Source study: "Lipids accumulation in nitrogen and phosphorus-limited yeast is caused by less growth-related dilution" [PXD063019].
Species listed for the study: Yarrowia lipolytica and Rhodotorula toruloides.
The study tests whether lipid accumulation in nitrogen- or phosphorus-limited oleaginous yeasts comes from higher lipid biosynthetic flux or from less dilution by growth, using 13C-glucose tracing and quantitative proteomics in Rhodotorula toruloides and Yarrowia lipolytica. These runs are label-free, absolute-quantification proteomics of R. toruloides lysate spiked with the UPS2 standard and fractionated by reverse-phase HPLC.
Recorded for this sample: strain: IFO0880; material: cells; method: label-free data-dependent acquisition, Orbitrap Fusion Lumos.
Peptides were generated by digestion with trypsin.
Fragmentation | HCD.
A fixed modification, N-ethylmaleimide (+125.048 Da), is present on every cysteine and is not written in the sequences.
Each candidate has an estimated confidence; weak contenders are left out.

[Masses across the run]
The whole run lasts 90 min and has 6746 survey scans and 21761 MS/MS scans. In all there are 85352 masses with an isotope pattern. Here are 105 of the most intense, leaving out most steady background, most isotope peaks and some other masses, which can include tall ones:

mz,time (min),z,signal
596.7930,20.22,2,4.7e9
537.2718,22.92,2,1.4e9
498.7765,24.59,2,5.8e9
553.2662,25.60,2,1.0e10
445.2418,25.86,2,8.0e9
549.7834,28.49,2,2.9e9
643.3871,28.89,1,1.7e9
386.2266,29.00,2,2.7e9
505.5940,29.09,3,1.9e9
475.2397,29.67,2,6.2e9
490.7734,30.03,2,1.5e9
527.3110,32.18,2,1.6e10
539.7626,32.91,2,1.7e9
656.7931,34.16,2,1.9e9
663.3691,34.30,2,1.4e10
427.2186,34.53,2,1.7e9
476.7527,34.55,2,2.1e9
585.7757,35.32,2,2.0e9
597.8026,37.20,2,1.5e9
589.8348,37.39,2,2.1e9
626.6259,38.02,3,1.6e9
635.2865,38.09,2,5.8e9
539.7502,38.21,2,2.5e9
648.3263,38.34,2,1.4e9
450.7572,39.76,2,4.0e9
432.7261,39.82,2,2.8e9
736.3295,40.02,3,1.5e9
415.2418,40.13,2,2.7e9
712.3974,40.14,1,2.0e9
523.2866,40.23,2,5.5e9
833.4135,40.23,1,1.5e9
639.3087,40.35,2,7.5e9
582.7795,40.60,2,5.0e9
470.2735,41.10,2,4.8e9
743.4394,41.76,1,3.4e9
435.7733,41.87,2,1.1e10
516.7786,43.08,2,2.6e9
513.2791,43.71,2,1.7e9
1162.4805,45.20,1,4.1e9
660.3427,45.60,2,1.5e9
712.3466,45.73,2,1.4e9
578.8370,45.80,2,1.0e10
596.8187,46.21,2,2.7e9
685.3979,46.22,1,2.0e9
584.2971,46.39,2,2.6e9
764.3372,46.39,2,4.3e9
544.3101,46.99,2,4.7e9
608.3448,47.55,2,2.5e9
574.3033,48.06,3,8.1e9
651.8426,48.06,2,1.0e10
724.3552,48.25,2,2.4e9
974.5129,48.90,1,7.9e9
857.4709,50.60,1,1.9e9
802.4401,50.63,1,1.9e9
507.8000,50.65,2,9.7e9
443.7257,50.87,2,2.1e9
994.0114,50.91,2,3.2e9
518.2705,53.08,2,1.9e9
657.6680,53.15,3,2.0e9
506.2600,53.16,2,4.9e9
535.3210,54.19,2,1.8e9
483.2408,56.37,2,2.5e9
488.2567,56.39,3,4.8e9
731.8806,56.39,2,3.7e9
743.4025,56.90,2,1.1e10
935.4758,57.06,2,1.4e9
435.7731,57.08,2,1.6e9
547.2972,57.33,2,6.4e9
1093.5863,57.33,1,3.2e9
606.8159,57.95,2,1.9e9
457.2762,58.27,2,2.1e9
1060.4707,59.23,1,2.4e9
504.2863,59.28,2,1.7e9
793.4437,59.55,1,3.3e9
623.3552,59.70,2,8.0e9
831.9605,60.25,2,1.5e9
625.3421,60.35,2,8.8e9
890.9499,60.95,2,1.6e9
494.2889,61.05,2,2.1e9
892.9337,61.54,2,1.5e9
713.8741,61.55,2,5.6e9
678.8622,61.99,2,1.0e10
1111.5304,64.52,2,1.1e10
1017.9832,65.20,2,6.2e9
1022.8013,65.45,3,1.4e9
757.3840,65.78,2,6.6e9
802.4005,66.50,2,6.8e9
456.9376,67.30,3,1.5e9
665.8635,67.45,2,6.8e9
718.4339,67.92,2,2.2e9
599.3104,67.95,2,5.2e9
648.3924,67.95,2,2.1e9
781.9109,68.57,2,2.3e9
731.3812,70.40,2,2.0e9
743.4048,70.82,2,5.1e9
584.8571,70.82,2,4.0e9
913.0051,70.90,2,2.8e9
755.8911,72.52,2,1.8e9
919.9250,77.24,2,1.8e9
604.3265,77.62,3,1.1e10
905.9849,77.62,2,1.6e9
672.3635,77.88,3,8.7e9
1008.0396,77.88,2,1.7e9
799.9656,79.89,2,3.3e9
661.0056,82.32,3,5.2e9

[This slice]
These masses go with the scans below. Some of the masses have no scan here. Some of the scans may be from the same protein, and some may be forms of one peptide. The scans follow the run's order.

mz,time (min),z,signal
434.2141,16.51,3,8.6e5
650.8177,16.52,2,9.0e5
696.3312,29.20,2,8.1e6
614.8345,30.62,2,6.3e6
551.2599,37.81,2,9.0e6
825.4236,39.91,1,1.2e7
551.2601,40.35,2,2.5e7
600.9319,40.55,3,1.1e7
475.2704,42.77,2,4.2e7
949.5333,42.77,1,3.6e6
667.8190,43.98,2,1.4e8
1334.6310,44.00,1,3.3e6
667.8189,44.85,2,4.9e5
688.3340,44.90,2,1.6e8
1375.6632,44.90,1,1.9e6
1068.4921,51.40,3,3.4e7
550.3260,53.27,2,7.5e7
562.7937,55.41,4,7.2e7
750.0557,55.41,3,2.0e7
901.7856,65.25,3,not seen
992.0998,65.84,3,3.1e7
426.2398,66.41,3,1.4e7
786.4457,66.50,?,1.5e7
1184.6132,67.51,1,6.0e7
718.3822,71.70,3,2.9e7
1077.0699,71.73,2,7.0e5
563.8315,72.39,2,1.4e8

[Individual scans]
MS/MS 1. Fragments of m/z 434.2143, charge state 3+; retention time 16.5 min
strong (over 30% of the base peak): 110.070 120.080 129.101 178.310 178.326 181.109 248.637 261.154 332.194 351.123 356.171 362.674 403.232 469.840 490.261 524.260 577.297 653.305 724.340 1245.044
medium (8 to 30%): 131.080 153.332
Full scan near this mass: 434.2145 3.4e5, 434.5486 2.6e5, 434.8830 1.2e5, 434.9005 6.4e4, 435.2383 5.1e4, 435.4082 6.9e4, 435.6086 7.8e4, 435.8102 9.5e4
Proposed sequence: FAHPAEASSAANK
Certainty: almost certain
Protein: C2 domain protein (AAT19DRAFT_11256, A0A2S9ZXN4)
Peak identities:
  110.070 Imm-H
  120.080 Imm-F
  129.101 y1-H2O
  131.080 y2^2
  261.154 y2
  332.194 y3
  356.171 b3
  362.674 b7^2
  403.232 y4
  490.261 y5
  524.260 b5
  577.297 y6
  653.305 b6
  724.340 b7

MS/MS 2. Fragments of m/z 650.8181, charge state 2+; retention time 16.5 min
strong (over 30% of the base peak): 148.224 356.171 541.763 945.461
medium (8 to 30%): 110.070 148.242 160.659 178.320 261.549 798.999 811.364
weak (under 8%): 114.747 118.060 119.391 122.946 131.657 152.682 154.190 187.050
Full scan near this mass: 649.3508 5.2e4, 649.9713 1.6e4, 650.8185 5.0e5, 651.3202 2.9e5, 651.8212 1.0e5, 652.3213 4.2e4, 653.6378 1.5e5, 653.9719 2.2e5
Proposed sequence: FAHPAEASSAANK
Certainty: highly likely
Protein: C2 domain protein (AAT19DRAFT_11256, A0A2S9ZXN4)
Peak identities:
  110.070 Imm-H
  356.171 b3
  541.763 y11^2
  811.364 b8
  945.461 y10

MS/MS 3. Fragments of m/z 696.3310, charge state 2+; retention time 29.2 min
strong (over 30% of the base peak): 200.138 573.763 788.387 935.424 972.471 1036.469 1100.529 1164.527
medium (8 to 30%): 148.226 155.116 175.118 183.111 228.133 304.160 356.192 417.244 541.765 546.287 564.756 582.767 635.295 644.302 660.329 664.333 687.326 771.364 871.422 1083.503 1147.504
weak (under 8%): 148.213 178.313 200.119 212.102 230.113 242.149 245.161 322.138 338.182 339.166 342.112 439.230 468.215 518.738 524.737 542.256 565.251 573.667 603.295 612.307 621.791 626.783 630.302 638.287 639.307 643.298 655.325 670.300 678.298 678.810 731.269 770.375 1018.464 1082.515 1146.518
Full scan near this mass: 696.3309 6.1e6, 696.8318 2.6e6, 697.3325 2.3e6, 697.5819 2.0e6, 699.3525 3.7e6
Proposed sequence: NLQTM[Oxidation]QNELER
Certainty: almost certain
Protein: BY PROTMAP: gi|472585579|gb|EMS23130.1| nucleoprotein TPR [Rhodosporidium toruloides NP11] gi|647400737|emb|CDR46462.1| RHTO0S12e04720g1_1 [Rhodosporidium toruloides] (FGENESH: predicted gene_14.70, A0A0K3CLX6)
Peak identities:
  175.118 y1
  200.138 a2
  212.102 int(QT-H2O)
  228.133 b2
  230.113 int(QT)
  242.149 int(LQ)
  304.160 y2
  338.182 b3-H2O
  339.166 b3-NH3
  356.192 b3
  417.244 y3
  439.230 b4-H2O
  468.215 y7^2
  518.738 y8^2
  546.287 y4
  573.763 y9-H2O^2
  582.767 y9^2
  630.302 y10-H2O^2
  639.307 y10^2
  643.298 y5-NH3
  660.329 y5
  664.333 parent-CH4SO^2
  687.326 parent-H2O^2
  770.375 y6-H2O
  771.364 y6-NH3
  788.387 y6
  871.422 y7-CH4SO
  935.424 y7
  972.471 y8-CH4SO
  1018.464 y8-H2O
  1036.469 y8
  1100.529 y9-CH4SO
  1146.518 y9-H2O
  1147.504 y9-NH3
  1164.527 y9

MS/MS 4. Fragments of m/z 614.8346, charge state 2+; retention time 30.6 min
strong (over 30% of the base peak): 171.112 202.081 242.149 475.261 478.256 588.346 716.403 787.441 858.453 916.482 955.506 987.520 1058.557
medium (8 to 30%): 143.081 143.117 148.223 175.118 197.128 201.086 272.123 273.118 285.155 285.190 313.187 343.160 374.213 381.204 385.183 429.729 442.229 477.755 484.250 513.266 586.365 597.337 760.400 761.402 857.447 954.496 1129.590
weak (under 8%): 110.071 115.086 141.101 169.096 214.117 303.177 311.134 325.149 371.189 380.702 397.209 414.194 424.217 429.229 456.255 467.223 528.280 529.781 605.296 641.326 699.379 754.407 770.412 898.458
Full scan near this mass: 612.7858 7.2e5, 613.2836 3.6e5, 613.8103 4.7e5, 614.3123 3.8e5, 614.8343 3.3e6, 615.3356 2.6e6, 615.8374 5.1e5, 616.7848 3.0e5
Proposed sequence: VAAAEAQLTAQR
Certainty: almost certain
Protein: BY PROTMAP: gi|472585579|gb|EMS23130.1| nucleoprotein TPR [Rhodosporidium toruloides NP11] gi|647400737|emb|CDR46462.1| RHTO0S12e04720g1_1 [Rhodosporidium toruloides] (FGENESH: predicted gene_14.70, A0A0K3CLX6)
Peak identities:
  115.086 int(AA-CO)
  143.081 int(AA)
  143.117 a2
  171.112 b2
  175.118 y1
  201.086 int(AE)
  214.117 int(AAA)
  242.149 b3
  272.123 int(AAE)
  285.190 a4
  303.177 y2
  313.187 b4
  343.160 int(AAAE)
  374.213 y3
  424.217 b5-H2O
  442.229 b5
  475.261 y4
  513.266 b6
  529.781 y10^2
  588.346 y5
  641.326 b7
  699.379 y6-NH3
  716.403 y6
  754.407 b8
  770.412 y7-NH3
  787.441 y7
  916.482 y8
  987.520 y9
  1058.557 y10
  1129.590 y11

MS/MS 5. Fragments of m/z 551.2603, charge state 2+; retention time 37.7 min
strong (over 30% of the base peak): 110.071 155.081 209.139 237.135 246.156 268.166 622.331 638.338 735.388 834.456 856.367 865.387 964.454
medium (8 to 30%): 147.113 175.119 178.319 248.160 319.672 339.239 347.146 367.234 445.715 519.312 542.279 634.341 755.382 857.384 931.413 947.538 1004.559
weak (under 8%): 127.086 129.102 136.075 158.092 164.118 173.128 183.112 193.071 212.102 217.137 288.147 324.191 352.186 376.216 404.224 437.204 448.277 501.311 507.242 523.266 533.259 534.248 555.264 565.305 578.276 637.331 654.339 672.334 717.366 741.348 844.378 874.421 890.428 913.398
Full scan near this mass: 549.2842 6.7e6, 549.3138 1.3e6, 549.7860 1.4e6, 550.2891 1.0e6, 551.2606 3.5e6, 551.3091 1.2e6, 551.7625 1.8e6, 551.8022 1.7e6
Proposed sequence: HVCLYDAR
Certainty: almost certain
Protein: Putative WD repeat protein (FGENESH: predicted gene_16.119, A0A0K3CRA4)
Peak identities:
  110.071 Imm-H
  136.075 Imm-Y
  158.092 y1-NH3
  175.119 y1
  209.139 a2
  237.135 b2
  246.156 y2
  578.276 b4
  637.331 y5
  856.367 b6
  865.387 y6
  964.454 y7

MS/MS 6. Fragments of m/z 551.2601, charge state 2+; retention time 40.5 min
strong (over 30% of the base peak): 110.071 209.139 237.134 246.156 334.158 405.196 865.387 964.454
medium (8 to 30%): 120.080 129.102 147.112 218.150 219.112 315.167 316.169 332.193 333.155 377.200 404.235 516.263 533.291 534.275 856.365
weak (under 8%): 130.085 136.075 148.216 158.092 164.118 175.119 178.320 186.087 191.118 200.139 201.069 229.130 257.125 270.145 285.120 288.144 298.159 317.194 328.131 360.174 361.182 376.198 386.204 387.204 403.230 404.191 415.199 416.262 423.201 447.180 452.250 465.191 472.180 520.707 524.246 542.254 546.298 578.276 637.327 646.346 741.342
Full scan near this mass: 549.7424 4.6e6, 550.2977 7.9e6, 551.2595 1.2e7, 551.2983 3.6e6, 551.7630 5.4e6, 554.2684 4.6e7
The same precursor as scan 5, but 3 min later. The peaks in common include scan 5's b2, b4, b6, y1, y2, y5, y6 and y7.
Proposed sequence: HVCLYDAR
Certainty: almost certain
Protein: Putative WD repeat protein (FGENESH: predicted gene_16.119, A0A0K3CRA4)
Peak identities:
  110.071 Imm-H
  136.075 Imm-Y
  158.092 y1-NH3
  175.119 y1
  209.139 a2
  229.130 y2-NH3
  237.134 b2
  246.156 y2
  328.131 int(VC)
  361.182 y3
  447.180 b3-H2O
  465.191 b3
  524.246 y4
  542.254 parent-H2O^2
  578.276 b4
  637.327 y5
  741.342 b5
  856.365 b6
  865.387 y6
  964.454 y7

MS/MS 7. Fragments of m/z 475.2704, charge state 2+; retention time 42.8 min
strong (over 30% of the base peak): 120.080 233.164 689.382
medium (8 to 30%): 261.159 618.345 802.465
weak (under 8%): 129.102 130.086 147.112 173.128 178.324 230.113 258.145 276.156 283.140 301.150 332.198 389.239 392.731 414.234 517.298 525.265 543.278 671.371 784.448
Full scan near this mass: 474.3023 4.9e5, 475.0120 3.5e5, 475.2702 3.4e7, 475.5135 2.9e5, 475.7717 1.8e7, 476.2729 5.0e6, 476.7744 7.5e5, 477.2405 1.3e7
Proposed sequence: FLATQLEK
Certainty: almost certain
Protein: Putative WD repeat protein (FGENESH: predicted gene_16.119, A0A0K3CRA4)
Peak identities:
  120.080 Imm-F
  129.102 y1-H2O
  130.086 y1-NH3
  147.112 y1
  230.113 int(TQ)
  233.164 a2
  258.145 y2-H2O
  261.159 b2
  276.156 y2
  283.140 int(ATQ-H2O)
  301.150 int(ATQ)
  332.198 b3
  389.239 y3
  392.731 y7-H2O^2
  414.234 int(LATQ)
  517.298 y4
  618.345 y5
  671.371 y6-H2O
  689.382 y6
  802.465 y7

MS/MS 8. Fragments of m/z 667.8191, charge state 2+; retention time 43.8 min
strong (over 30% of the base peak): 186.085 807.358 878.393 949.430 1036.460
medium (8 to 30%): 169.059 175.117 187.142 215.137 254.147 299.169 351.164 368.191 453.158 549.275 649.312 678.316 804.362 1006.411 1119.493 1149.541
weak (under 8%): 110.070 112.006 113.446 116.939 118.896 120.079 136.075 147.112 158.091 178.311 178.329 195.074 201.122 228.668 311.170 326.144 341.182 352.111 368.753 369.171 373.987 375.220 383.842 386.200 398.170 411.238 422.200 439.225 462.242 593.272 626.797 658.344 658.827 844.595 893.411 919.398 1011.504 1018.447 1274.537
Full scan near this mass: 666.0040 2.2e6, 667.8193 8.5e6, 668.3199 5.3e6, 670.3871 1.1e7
Proposed sequence: ANLSAAEESWTR
Certainty: almost certain
Protein: BY PROTMAP: gi|472585579|gb|EMS23130.1| nucleoprotein TPR [Rhodosporidium toruloides NP11] gi|647400737|emb|CDR46462.1| RHTO0S12e04720g1_1 [Rhodosporidium toruloides] (FGENESH: predicted gene_14.70, A0A0K3CLX6)
Peak identities:
  158.091 a2
  169.059 b2-NH3
  175.117 y1
  186.085 b2
  201.122 int(LS)
  299.169 b3
  368.191 b4-H2O
  369.171 b4-NH3
  386.200 b4
  439.225 b5-H2O
  462.242 y3
  549.275 y4
  678.316 y5
  807.358 y6
  878.393 y7
  949.430 y8
  1018.447 y9-H2O
  1036.460 y9
  1149.541 y10

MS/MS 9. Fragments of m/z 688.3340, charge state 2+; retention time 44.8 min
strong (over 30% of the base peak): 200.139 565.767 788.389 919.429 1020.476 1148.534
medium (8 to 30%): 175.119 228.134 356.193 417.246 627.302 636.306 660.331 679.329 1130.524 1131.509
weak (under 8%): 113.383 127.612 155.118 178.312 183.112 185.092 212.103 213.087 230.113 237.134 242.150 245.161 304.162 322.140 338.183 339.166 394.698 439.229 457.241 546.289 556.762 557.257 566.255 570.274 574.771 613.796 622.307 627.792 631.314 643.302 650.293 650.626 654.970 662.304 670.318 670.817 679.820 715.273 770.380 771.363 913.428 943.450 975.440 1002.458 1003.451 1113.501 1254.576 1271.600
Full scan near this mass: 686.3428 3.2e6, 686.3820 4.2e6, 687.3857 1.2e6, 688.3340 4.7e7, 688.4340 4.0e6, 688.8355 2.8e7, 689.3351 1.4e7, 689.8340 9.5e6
Compared with scan 3, this peptide measures about 15.99 Da lighter. The peaks in common include that scan's b2, b3, y1, y2, y3, y4, y5 and y6. Shifted by that mass, divided by the ion's charge: scan 3's y7 to 919.429, y8 to 1020.476, y9 to 1148.534, y9^2 to 574.771, y10^2 to 631.314.
Proposed sequence: NLQTMQNELER
Certainty: almost certain
Protein: BY PROTMAP: gi|472585579|gb|EMS23130.1| nucleoprotein TPR [Rhodosporidium toruloides NP11] gi|647400737|emb|CDR46462.1| RHTO0S12e04720g1_1 [Rhodosporidium toruloides] (FGENESH: predicted gene_14.70, A0A0K3CLX6)
Peak identities:
  175.119 y1
  200.139 a2
  212.103 int(QT-H2O)
  228.134 b2
  230.113 int(QT)
  242.150 int(LQ)
  304.162 y2
  338.183 b3-H2O
  339.166 b3-NH3
  356.193 b3
  394.698 y6^2
  417.246 y3
  439.229 b4-H2O
  457.241 b4
  546.289 y4
  565.767 y9-H2O^2
  566.255 y9-NH3^2
  570.274 b5-H2O
  574.771 y9^2
  622.307 y10-H2O^2
  631.314 y10^2
  643.302 y5-NH3
  660.331 y5
  679.329 parent-H2O^2
  679.820 parent-NH3^2
  770.380 y6-H2O
  771.363 y6-NH3
  788.389 y6
  919.429 y7
  1002.458 y8-H2O
  1003.451 y8-NH3
  1020.476 y8
  1130.524 y9-H2O
  1131.509 y9-NH3
  1148.534 y9

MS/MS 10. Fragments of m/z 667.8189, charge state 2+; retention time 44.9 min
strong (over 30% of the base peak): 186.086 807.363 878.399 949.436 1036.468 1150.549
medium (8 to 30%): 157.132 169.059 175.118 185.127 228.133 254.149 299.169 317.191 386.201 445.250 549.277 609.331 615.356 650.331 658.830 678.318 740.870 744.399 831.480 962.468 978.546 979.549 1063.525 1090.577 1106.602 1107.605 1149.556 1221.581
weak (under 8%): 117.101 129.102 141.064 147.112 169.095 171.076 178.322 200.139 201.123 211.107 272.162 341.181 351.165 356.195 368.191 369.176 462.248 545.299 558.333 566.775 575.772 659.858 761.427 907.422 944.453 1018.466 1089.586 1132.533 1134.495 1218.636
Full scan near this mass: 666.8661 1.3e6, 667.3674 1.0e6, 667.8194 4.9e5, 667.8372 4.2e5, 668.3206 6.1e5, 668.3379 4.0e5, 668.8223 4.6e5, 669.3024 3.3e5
The same precursor as scan 8. Shared peaks include scan 8's y3, y4, y5, y6, y7, y8, y9 and y10.
Proposed sequence: ANLSAAEESWTR
Certainty: almost certain
Protein: BY PROTMAP: gi|472585579|gb|EMS23130.1| nucleoprotein TPR [Rhodosporidium toruloides NP11] gi|647400737|emb|CDR46462.1| RHTO0S12e04720g1_1 [Rhodosporidium toruloides] (FGENESH: predicted gene_14.70, A0A0K3CLX6)
Peak identities:
  169.059 b2-NH3
  175.118 y1
  186.086 b2
  200.139 int(NL-CO)
  201.123 int(LS)
  228.133 int(NL)
  254.149 int(LSA-H2O)
  272.162 int(LSA)
  299.169 b3
  368.191 b4-H2O
  369.176 b4-NH3
  386.201 b4
  462.248 y3
  549.277 y4
  566.775 y10-NH3^2
  678.318 y5
  807.363 y6
  878.399 y7
  949.436 y8
  1018.466 y9-H2O
  1036.468 y9
  1132.533 y10-NH3
  1149.556 y10

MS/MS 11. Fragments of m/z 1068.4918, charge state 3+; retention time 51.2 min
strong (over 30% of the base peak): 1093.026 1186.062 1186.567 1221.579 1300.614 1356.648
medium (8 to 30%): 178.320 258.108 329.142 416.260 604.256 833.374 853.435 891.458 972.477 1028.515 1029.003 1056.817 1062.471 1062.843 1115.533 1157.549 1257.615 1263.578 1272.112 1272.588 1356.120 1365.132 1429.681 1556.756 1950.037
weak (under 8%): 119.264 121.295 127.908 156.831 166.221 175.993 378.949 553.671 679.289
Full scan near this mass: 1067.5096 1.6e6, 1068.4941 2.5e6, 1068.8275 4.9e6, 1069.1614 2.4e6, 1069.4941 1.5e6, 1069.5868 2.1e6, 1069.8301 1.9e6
Proposed sequence: STSAQEGTAGEGANAESVEAVAASHSSSVDQLR
Certainty: highly likely
Protein: BY PROTMAP: gi|472585579|gb|EMS23130.1| nucleoprotein TPR [Rhodosporidium toruloides NP11] gi|647400737|emb|CDR46462.1| RHTO0S12e04720g1_1 [Rhodosporidium toruloides] (FGENESH: predicted gene_14.70, A0A0K3CLX6)
Peak identities:
  258.108 b3-H2O
  329.142 b4-H2O
  416.260 y3
  604.256 b6
  833.374 b9
  891.458 y8
  1028.515 y9
  1029.003 y20^2
  1062.471 parent-H2O^3
  1093.026 y22^2
  1115.533 y10
  1157.549 y23^2
  1186.062 y24^2
  1186.567 y11
  1221.579 y25^2
  1257.615 y12
  1263.578 y26-NH3^2
  1272.112 y26^2
  1300.614 y27^2
  1356.120 y28-H2O^2
  1365.132 y28^2
  1556.756 y15

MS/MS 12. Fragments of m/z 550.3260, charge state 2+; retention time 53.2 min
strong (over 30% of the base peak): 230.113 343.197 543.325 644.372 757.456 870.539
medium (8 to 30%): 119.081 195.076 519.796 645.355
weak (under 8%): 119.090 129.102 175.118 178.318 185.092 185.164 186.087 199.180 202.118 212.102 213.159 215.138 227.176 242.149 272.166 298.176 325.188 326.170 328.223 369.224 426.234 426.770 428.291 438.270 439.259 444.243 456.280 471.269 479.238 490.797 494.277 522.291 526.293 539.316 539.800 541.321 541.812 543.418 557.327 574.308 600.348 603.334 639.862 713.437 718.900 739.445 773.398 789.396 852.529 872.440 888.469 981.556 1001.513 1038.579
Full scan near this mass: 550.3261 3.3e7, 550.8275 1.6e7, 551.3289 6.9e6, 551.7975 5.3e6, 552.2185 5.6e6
Proposed sequence: TQLLTPSALR
Certainty: almost certain
Protein: 3' exoribonuclease family, domain 1-domain containing protein (FGENESH: predicted gene_13.273, A0A0K3CPF4)
Peak identities:
  175.118 y1
  185.092 int(PS)
  199.180 int(LL-CO)
  202.118 a2
  212.102 b2-H2O
  215.138 int(LT)
  227.176 int(LL)
  230.113 b2
  242.149 int(QL)
  272.166 y5^2
  325.188 b3-H2O
  326.170 b3-NH3
  328.223 int(LLT)
  343.197 b3
  426.770 y8-H2O^2
  438.270 b4-H2O
  439.259 b4-NH3
  456.280 b4
  490.797 y9-H2O^2
  526.293 y5-NH3
  539.316 b5-H2O
  541.321 parent-H2O^2
  541.812 parent-NH3^2
  543.325 y5
  557.327 b5
  644.372 y6
  739.445 y7-H2O
  757.456 y7
  852.529 y8-H2O
  870.539 y8

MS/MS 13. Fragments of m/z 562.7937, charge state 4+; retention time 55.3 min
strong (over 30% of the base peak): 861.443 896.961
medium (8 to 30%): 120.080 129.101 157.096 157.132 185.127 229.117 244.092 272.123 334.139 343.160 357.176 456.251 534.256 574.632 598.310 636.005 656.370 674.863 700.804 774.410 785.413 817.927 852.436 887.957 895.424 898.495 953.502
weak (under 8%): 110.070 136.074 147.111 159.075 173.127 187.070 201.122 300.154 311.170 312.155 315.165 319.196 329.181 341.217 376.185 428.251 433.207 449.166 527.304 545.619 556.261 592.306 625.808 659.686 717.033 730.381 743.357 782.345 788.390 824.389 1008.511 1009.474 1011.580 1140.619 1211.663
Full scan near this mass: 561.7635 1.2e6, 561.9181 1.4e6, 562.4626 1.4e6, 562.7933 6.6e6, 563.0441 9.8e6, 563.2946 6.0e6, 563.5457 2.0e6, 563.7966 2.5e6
Proposed sequence: VGDALASSAQHAELLESIHTAK
Certainty: almost certain
Protein: BY PROTMAP: gi|472585579|gb|EMS23130.1| nucleoprotein TPR [Rhodosporidium toruloides NP11] gi|647400737|emb|CDR46462.1| RHTO0S12e04720g1_1 [Rhodosporidium toruloides] (FGENESH: predicted gene_14.70, A0A0K3CLX6)
Peak identities:
  110.070 Imm-H
  129.101 a2
  147.111 y1
  157.096 b2
  157.132 int(AL-CO)
  159.075 int(AS)
  185.127 int(AL)
  187.070 int(DA)
  201.122 y2-NH3
  244.092 int(GDA)
  272.123 b3
  300.154 int(DAL)
  315.165 a4
  319.196 y3
  343.160 b4
  357.176 int(GDAL)
  545.619 y15^3
  574.632 y16^3
  598.310 y17^3
  636.005 y18^3
  656.370 y6
  659.686 y19^3
  674.863 y12^2
  717.033 y21^3
  730.381 y13-NH3^2
  774.410 y14^2
  785.413 y7
  788.390 b16-NH3^2
  817.927 y15^2
  852.436 y16-H2O^2
  861.443 y16^2
  887.957 b18-H2O^2
  896.961 b18^2
  898.495 y8
  953.502 y18^2
  1011.580 y9
  1140.619 y10
  1211.663 y11

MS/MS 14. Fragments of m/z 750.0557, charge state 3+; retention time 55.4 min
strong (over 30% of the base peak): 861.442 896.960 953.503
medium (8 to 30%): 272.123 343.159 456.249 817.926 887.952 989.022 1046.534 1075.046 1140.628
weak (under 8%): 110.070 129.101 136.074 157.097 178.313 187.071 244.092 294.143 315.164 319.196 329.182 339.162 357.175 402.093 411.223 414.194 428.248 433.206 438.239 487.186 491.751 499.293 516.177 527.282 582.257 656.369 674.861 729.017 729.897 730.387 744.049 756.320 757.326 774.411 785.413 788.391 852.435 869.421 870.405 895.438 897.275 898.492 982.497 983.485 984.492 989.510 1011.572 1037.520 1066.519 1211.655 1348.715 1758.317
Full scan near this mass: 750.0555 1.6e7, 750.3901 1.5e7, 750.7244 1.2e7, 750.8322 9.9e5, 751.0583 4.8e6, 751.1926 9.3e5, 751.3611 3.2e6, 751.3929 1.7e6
The same neutral mass as scan 13, at another charge and at about the same time. Recurring here: scan 13's y9, y10, y11, y12^2, y14^2, y15^2, y16^2 and y18^2.
Proposed sequence: VGDALASSAQHAELLESIHTAK
Certainty: almost certain
Protein: BY PROTMAP: gi|472585579|gb|EMS23130.1| nucleoprotein TPR [Rhodosporidium toruloides NP11] gi|647400737|emb|CDR46462.1| RHTO0S12e04720g1_1 [Rhodosporidium toruloides] (FGENESH: predicted gene_14.70, A0A0K3CLX6)
Peak identities:
  110.070 Imm-H
  129.101 a2
  157.097 b2
  187.071 int(DA)
  244.092 int(GDA)
  272.123 b3
  315.164 a4
  319.196 y3
  343.159 b4
  357.175 int(GDAL)
  428.248 a5
  438.239 b5-H2O
  456.249 b5
  527.282 b6
  656.369 y6
  674.861 y12^2
  729.897 y13-H2O^2
  730.387 y13-NH3^2
  744.049 parent-H2O^3
  774.411 y14^2
  785.413 y7
  788.391 b16-NH3^2
  817.926 y15^2
  852.435 y16-H2O^2
  861.442 y16^2
  887.952 b18-H2O^2
  896.960 b18^2
  898.492 y8
  953.503 y18^2
  989.022 y19^2
  1011.572 y9
  1046.534 y20^2
  1066.519 y21-NH3^2
  1075.046 y21^2
  1140.628 y10
  1211.655 y11
  1348.715 y12

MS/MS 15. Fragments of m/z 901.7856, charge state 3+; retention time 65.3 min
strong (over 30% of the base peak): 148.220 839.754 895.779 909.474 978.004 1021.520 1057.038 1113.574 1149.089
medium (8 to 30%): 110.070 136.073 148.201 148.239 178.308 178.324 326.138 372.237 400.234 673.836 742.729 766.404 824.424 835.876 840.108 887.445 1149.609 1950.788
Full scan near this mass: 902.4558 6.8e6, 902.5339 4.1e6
Proposed sequence: ADGYALASHGLTTVSSSVFGPREPQR
Certainty: highly likely
Protein: 3' exoribonuclease family, domain 1-domain containing protein (FGENESH: predicted gene_13.273, A0A0K3CPF4)
Peak identities:
  110.070 Imm-H
  136.073 Imm-Y
  400.234 y3
  673.836 y12^2
  824.424 y15^2
  895.779 parent-H2O^3
  909.474 y17^2
  978.004 y18^2
  1021.520 y19^2
  1057.038 y20^2
  1113.574 y21^2
  1149.089 y22^2

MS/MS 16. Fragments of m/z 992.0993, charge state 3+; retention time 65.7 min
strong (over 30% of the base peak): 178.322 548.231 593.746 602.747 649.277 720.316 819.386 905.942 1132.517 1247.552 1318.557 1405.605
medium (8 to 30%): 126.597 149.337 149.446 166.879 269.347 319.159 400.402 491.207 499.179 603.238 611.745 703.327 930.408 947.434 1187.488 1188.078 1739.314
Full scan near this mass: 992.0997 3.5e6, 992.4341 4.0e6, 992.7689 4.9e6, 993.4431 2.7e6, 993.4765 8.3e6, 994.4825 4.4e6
Proposed sequence: QQGHYFDMNTLSFSADGQQVATGGDDGK
Certainty: highly likely
Protein: Putative WD repeat protein (FGENESH: predicted gene_16.119, A0A0K3CRA4)
Peak identities:
  319.159 y3
  491.207 y5
  548.231 y6
  602.747 b10-H2O^2
  603.238 b10-NH3^2
  611.745 b10^2
  649.277 y7
  720.316 y8
  819.386 y9
  930.408 y10-NH3
  947.434 y10
  1132.517 y12
  1247.552 y13
  1318.557 b11-NH3
  1405.605 y15

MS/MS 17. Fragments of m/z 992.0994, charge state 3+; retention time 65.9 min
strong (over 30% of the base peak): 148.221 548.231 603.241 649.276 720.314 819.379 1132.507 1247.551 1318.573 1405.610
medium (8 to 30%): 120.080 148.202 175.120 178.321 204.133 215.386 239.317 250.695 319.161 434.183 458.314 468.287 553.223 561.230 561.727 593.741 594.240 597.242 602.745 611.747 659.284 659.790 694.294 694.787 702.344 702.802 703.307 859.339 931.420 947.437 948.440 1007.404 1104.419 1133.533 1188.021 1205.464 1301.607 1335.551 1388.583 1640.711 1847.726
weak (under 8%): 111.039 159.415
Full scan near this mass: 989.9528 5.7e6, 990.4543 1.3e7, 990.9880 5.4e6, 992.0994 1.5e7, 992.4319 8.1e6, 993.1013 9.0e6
Same precursor as scan 16 and at about the same time. Recurring here: that scan's y6, y7, y8, y9, y10, y12, y13 and y15.
Proposed sequence: QQGHYFDMNTLSFSADGQQVATGGDDGK
Certainty: almost certain
Protein: Putative WD repeat protein (FGENESH: predicted gene_16.119, A0A0K3CRA4)
Peak identities:
  120.080 Imm-F
  204.133 y2
  319.161 y3
  434.183 y4
  548.231 y6
  561.230 b9^2
  561.727 b9^2 isotope
  597.242 b5-NH3
  602.745 b10-H2O^2
  603.241 b10-NH3^2
  611.747 b10^2
  649.276 y7
  659.284 b11-H2O^2
  659.790 y14^2
  694.294 y15-H2O^2
  694.787 y15-NH3^2
  702.802 b12-H2O^2
  703.307 y15^2
  720.314 y8
  819.379 y9
  859.339 b7-NH3
  947.437 y10
  1007.404 b8
  1104.419 b9-NH3
  1132.507 y12
  1205.464 b10-NH3
  1247.551 y13
  1318.573 y14
  1335.551 b11
  1388.583 y15-NH3
  1405.610 y15

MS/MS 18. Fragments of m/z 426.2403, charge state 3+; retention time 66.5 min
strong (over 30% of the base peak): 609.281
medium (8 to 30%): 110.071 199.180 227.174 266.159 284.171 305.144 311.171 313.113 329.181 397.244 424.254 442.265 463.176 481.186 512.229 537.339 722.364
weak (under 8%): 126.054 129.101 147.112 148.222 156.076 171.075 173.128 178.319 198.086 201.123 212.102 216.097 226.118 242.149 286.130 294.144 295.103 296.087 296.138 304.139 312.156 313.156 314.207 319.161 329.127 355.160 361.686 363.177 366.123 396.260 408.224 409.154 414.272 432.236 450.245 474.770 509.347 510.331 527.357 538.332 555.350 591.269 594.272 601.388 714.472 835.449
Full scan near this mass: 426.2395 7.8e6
Proposed sequence: QSLLILPCHK
Certainty: almost certain
Protein: Acyltransferase (AAT19DRAFT_13369, A0A2T0AEC2)
Peak identities:
  110.071 Imm-H
  129.101 y1-H2O
  147.112 y1
  173.128 int(SL-CO)
  198.086 b2-H2O
  199.180 int(LL-CO)
  201.123 int(SL)
  216.097 b2
  227.174 int(LL)
  266.159 y2-H2O
  284.171 y2
  305.144 y4^2
  311.171 b3-H2O
  312.156 b3-NH3
  314.207 int(SLL)
  329.181 b3
  361.686 y5^2
  366.123 int(CH)
  414.272 a4
  424.254 b4-H2O
  442.265 b4
  463.176 int(PCH)
  474.770 y7^2
  512.229 y3
  527.357 a5
  537.339 b5-H2O
  555.350 b5
  591.269 y4-H2O
  609.281 y4
  722.364 y5
  835.449 y6

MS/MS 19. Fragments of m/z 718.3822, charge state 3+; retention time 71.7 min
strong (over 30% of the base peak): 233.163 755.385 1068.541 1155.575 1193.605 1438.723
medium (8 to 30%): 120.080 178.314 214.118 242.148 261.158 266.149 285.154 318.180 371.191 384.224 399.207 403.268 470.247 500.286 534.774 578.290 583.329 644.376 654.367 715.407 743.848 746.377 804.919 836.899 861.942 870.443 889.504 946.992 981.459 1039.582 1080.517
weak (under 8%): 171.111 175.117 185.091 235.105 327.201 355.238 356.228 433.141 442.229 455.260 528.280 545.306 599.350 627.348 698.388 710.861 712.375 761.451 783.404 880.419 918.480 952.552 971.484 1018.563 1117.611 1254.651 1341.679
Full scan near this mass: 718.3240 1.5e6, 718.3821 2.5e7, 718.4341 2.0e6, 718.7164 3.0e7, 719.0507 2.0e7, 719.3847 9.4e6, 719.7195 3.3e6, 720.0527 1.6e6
Proposed sequence: FLGLNVAPSVSPTSEALASHR
Certainty: almost certain
Protein: Snare protein syntaxin 18/UFE1 (FGENESH: predicted gene_9.282, A0A0K3CKT9)
Peak identities:
  120.080 Imm-F
  171.111 int(LG)
  175.117 y1
  185.091 int(PS)
  214.118 int(NV)
  233.163 a2
  261.158 b2
  285.154 int(GLN)
  318.180 b3
  327.201 int(LNV)
  371.191 int(PSVS)
  384.224 int(GLNV)
  399.207 y3
  470.247 y4
  528.280 b5-NH3
  534.774 y10^2
  545.306 b5
  578.290 y11^2
  583.329 y5
  627.348 b6-NH3
  644.376 b6
  654.367 y6
  698.388 b7-NH3
  710.861 y14-H2O^2
  712.375 parent-H2O^3
  715.407 b7
  746.377 y15-H2O^2
  755.385 y15^2
  783.404 y7
  804.919 y16^2
  861.942 y17^2
  870.443 y8
  918.480 y18^2
  946.992 y19^2
  971.484 y9
  1068.541 y10
  1155.575 y11
  1254.651 y12
  1341.679 y13
  1438.723 y14

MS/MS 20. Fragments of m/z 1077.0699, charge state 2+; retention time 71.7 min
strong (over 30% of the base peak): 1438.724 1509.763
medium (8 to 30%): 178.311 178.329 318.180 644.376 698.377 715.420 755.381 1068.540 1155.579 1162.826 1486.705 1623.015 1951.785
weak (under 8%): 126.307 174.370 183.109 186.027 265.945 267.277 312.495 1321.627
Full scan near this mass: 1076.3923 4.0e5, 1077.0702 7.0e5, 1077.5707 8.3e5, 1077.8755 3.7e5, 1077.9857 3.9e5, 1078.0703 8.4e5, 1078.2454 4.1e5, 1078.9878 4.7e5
Same neutral mass as scan 19, in a different charge state and at about the same time. Recurring here: scan 19's b3, b6, y10, y11, y14 and y15^2.
Proposed sequence: FLGLNVAPSVSPTSEALASHR
Certainty: highly likely
Protein: Snare protein syntaxin 18/UFE1 (FGENESH: predicted gene_9.282, A0A0K3CKT9)
Peak identities:
  318.180 b3
  644.376 b6
  755.381 y15^2
  1068.540 y10
  1155.579 y11
  1438.724 y14
  1509.763 y15

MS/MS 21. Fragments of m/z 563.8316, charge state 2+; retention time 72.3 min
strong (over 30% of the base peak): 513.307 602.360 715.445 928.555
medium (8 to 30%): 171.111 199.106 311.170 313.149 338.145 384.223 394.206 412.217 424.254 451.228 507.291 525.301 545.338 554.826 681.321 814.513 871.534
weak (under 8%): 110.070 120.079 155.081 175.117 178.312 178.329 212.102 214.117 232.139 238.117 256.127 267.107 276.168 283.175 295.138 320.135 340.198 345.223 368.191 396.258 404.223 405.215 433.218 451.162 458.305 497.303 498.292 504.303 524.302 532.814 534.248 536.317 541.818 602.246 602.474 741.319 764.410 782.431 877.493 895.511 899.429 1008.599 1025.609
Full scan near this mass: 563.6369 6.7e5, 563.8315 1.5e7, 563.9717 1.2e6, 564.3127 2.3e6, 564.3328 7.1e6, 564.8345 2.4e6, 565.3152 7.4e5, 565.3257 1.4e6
Proposed sequence: TPGGVLGSILGR
Certainty: almost certain
Protein: BY PROTMAP: gi|472585579|gb|EMS23130.1| nucleoprotein TPR [Rhodosporidium toruloides NP11] gi|647400737|emb|CDR46462.1| RHTO0S12e04720g1_1 [Rhodosporidium toruloides] (FGENESH: predicted gene_14.70, A0A0K3CLX6)
Peak identities:
  155.081 int(PG)
  171.111 a2
  175.117 y1
  199.106 b2
  212.102 int(PGG)
  214.117 int(GGV)
  232.139 y2
  238.117 b3-H2O
  256.127 b3
  295.138 b4-H2O
  311.170 int(PGGV)
  313.149 b4
  345.223 y3
  384.223 a5
  394.206 b5-H2O
  412.217 b5
  424.254 int(PGGVL)
  458.305 y4
  497.303 a6
  504.303 y11-H2O^2
  507.291 b6-H2O
  513.307 y11^2
  525.301 b6
  545.338 y5
  554.826 parent-H2O^2
  602.360 y6
  715.445 y7
  782.431 b9
  814.513 y8
  871.534 y9
  895.511 b10
  928.555 y10
  1025.609 y11

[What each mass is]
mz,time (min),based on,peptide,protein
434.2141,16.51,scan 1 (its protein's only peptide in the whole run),FAHPAEASSAANK,C2 domain protein (A0A2S9ZXN4) (rests on one peptide)
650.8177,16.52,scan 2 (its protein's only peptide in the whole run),FAHPAEASSAANK,C2 domain protein (A0A2S9ZXN4) (rests on one peptide)
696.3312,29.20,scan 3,NLQTM[Oxidation]QNELER,BY PROTMAP: gi|472585579|gb|EMS23130.1| nucleoprotein TPR [Rhodosporidium toruloides NP11] gi|647400737|emb|CDR46462.1| RHTO0S12e04720g1_1 [Rhodosporidium toruloides] (A0A0K3CLX6)
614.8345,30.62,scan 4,VAAAEAQLTAQR,BY PROTMAP: gi|472585579|gb|EMS23130.1| nucleoprotein TPR [Rhodosporidium toruloides NP11] gi|647400737|emb|CDR46462.1| RHTO0S12e04720g1_1 [Rhodosporidium toruloides] (A0A0K3CLX6)
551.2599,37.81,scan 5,HVCLYDAR,Putative WD repeat protein (A0A0K3CRA4)
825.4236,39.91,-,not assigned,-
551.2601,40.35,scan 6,HVCLYDAR,Putative WD repeat protein (A0A0K3CRA4)
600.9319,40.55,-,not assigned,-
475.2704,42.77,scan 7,FLATQLEK,Putative WD repeat protein (A0A0K3CRA4)
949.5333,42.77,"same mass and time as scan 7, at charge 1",FLATQLEK,Putative WD repeat protein (A0A0K3CRA4)
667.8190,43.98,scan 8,ANLSAAEESWTR,BY PROTMAP: gi|472585579|gb|EMS23130.1| nucleoprotein TPR [Rhodosporidium toruloides NP11] gi|647400737|emb|CDR46462.1| RHTO0S12e04720g1_1 [Rhodosporidium toruloides] (A0A0K3CLX6)
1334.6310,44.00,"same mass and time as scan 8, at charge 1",ANLSAAEESWTR,BY PROTMAP: gi|472585579|gb|EMS23130.1| nucleoprotein TPR [Rhodosporidium toruloides NP11] gi|647400737|emb|CDR46462.1| RHTO0S12e04720g1_1 [Rhodosporidium toruloides] (A0A0K3CLX6)
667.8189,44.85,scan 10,ANLSAAEESWTR,BY PROTMAP: gi|472585579|gb|EMS23130.1| nucleoprotein TPR [Rhodosporidium toruloides NP11] gi|647400737|emb|CDR46462.1| RHTO0S12e04720g1_1 [Rhodosporidium toruloides] (A0A0K3CLX6)
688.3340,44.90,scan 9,NLQTMQNELER,BY PROTMAP: gi|472585579|gb|EMS23130.1| nucleoprotein TPR [Rhodosporidium toruloides NP11] gi|647400737|emb|CDR46462.1| RHTO0S12e04720g1_1 [Rhodosporidium toruloides] (A0A0K3CLX6)
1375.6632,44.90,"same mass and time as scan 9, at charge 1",NLQTMQNELER,BY PROTMAP: gi|472585579|gb|EMS23130.1| nucleoprotein TPR [Rhodosporidium toruloides NP11] gi|647400737|emb|CDR46462.1| RHTO0S12e04720g1_1 [Rhodosporidium toruloides] (A0A0K3CLX6)
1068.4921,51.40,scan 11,STSAQEGTAGEGANAESVEAVAASHSSSVDQLR,BY PROTMAP: gi|472585579|gb|EMS23130.1| nucleoprotein TPR [Rhodosporidium toruloides NP11] gi|647400737|emb|CDR46462.1| RHTO0S12e04720g1_1 [Rhodosporidium toruloides] (A0A0K3CLX6)
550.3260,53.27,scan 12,TQLLTPSALR,"3' exoribonuclease family, domain 1-domain containing protein (A0A0K3CPF4)"
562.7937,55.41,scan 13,VGDALASSAQHAELLESIHTAK,BY PROTMAP: gi|472585579|gb|EMS23130.1| nucleoprotein TPR [Rhodosporidium toruloides NP11] gi|647400737|emb|CDR46462.1| RHTO0S12e04720g1_1 [Rhodosporidium toruloides] (A0A0K3CLX6)
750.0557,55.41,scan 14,VGDALASSAQHAELLESIHTAK,BY PROTMAP: gi|472585579|gb|EMS23130.1| nucleoprotein TPR [Rhodosporidium toruloides NP11] gi|647400737|emb|CDR46462.1| RHTO0S12e04720g1_1 [Rhodosporidium toruloides] (A0A0K3CLX6)
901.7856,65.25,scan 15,ADGYALASHGLTTVSSSVFGPREPQR,"3' exoribonuclease family, domain 1-domain containing protein (A0A0K3CPF4)"
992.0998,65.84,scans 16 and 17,QQGHYFDMNTLSFSADGQQVATGGDDGK,Putative WD repeat protein (A0A0K3CRA4)
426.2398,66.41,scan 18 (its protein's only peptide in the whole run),QSLLILPCHK,Acyltransferase (A0A2T0AEC2) (rests on one peptide)
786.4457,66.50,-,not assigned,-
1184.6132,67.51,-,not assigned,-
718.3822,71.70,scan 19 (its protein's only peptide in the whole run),FLGLNVAPSVSPTSEALASHR,Snare protein syntaxin 18/UFE1 (A0A0K3CKT9) (rests on one peptide)
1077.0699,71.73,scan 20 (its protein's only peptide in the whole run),FLGLNVAPSVSPTSEALASHR,Snare protein syntaxin 18/UFE1 (A0A0K3CKT9) (rests on one peptide)
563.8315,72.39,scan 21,TPGGVLGSILGR,BY PROTMAP: gi|472585579|gb|EMS23130.1| nucleoprotein TPR [Rhodosporidium toruloides NP11] gi|647400737|emb|CDR46462.1| RHTO0S12e04720g1_1 [Rhodosporidium toruloides] (A0A0K3CLX6)

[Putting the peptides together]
- Scans 3, 4, 8, 9, 10, 11, 13, 14 and 21: 6 peptides of BY PROTMAP: gi|472585579|gb|EMS23130.1| nucleoprotein TPR [Rhodosporidium toruloides NP11] gi|647400737|emb|CDR46462.1| RHTO0S12e04720g1_1 [Rhodosporidium toruloides] (FGENESH: predicted gene_14.70, A0A0K3CLX6). These scans cover residues 788-798, 1097-1108, 1152-1184, 1236-1257, 1579-1590 and 1900-1911 of its 1950 residues.
- Scans 5, 6, 7, 16 and 17: 3 peptides of Putative WD repeat protein (FGENESH: predicted gene_16.119, A0A0K3CRA4). These scans cover residues 364-391, 624-631 and 805-812 of its 907 residues.
- Scans 12 and 15: 2 peptides of 3' exoribonuclease family, domain 1-domain containing protein (FGENESH: predicted gene_13.273, A0A0K3CPF4). These scans cover residues 5-14 and 52-77 of its 346 residues.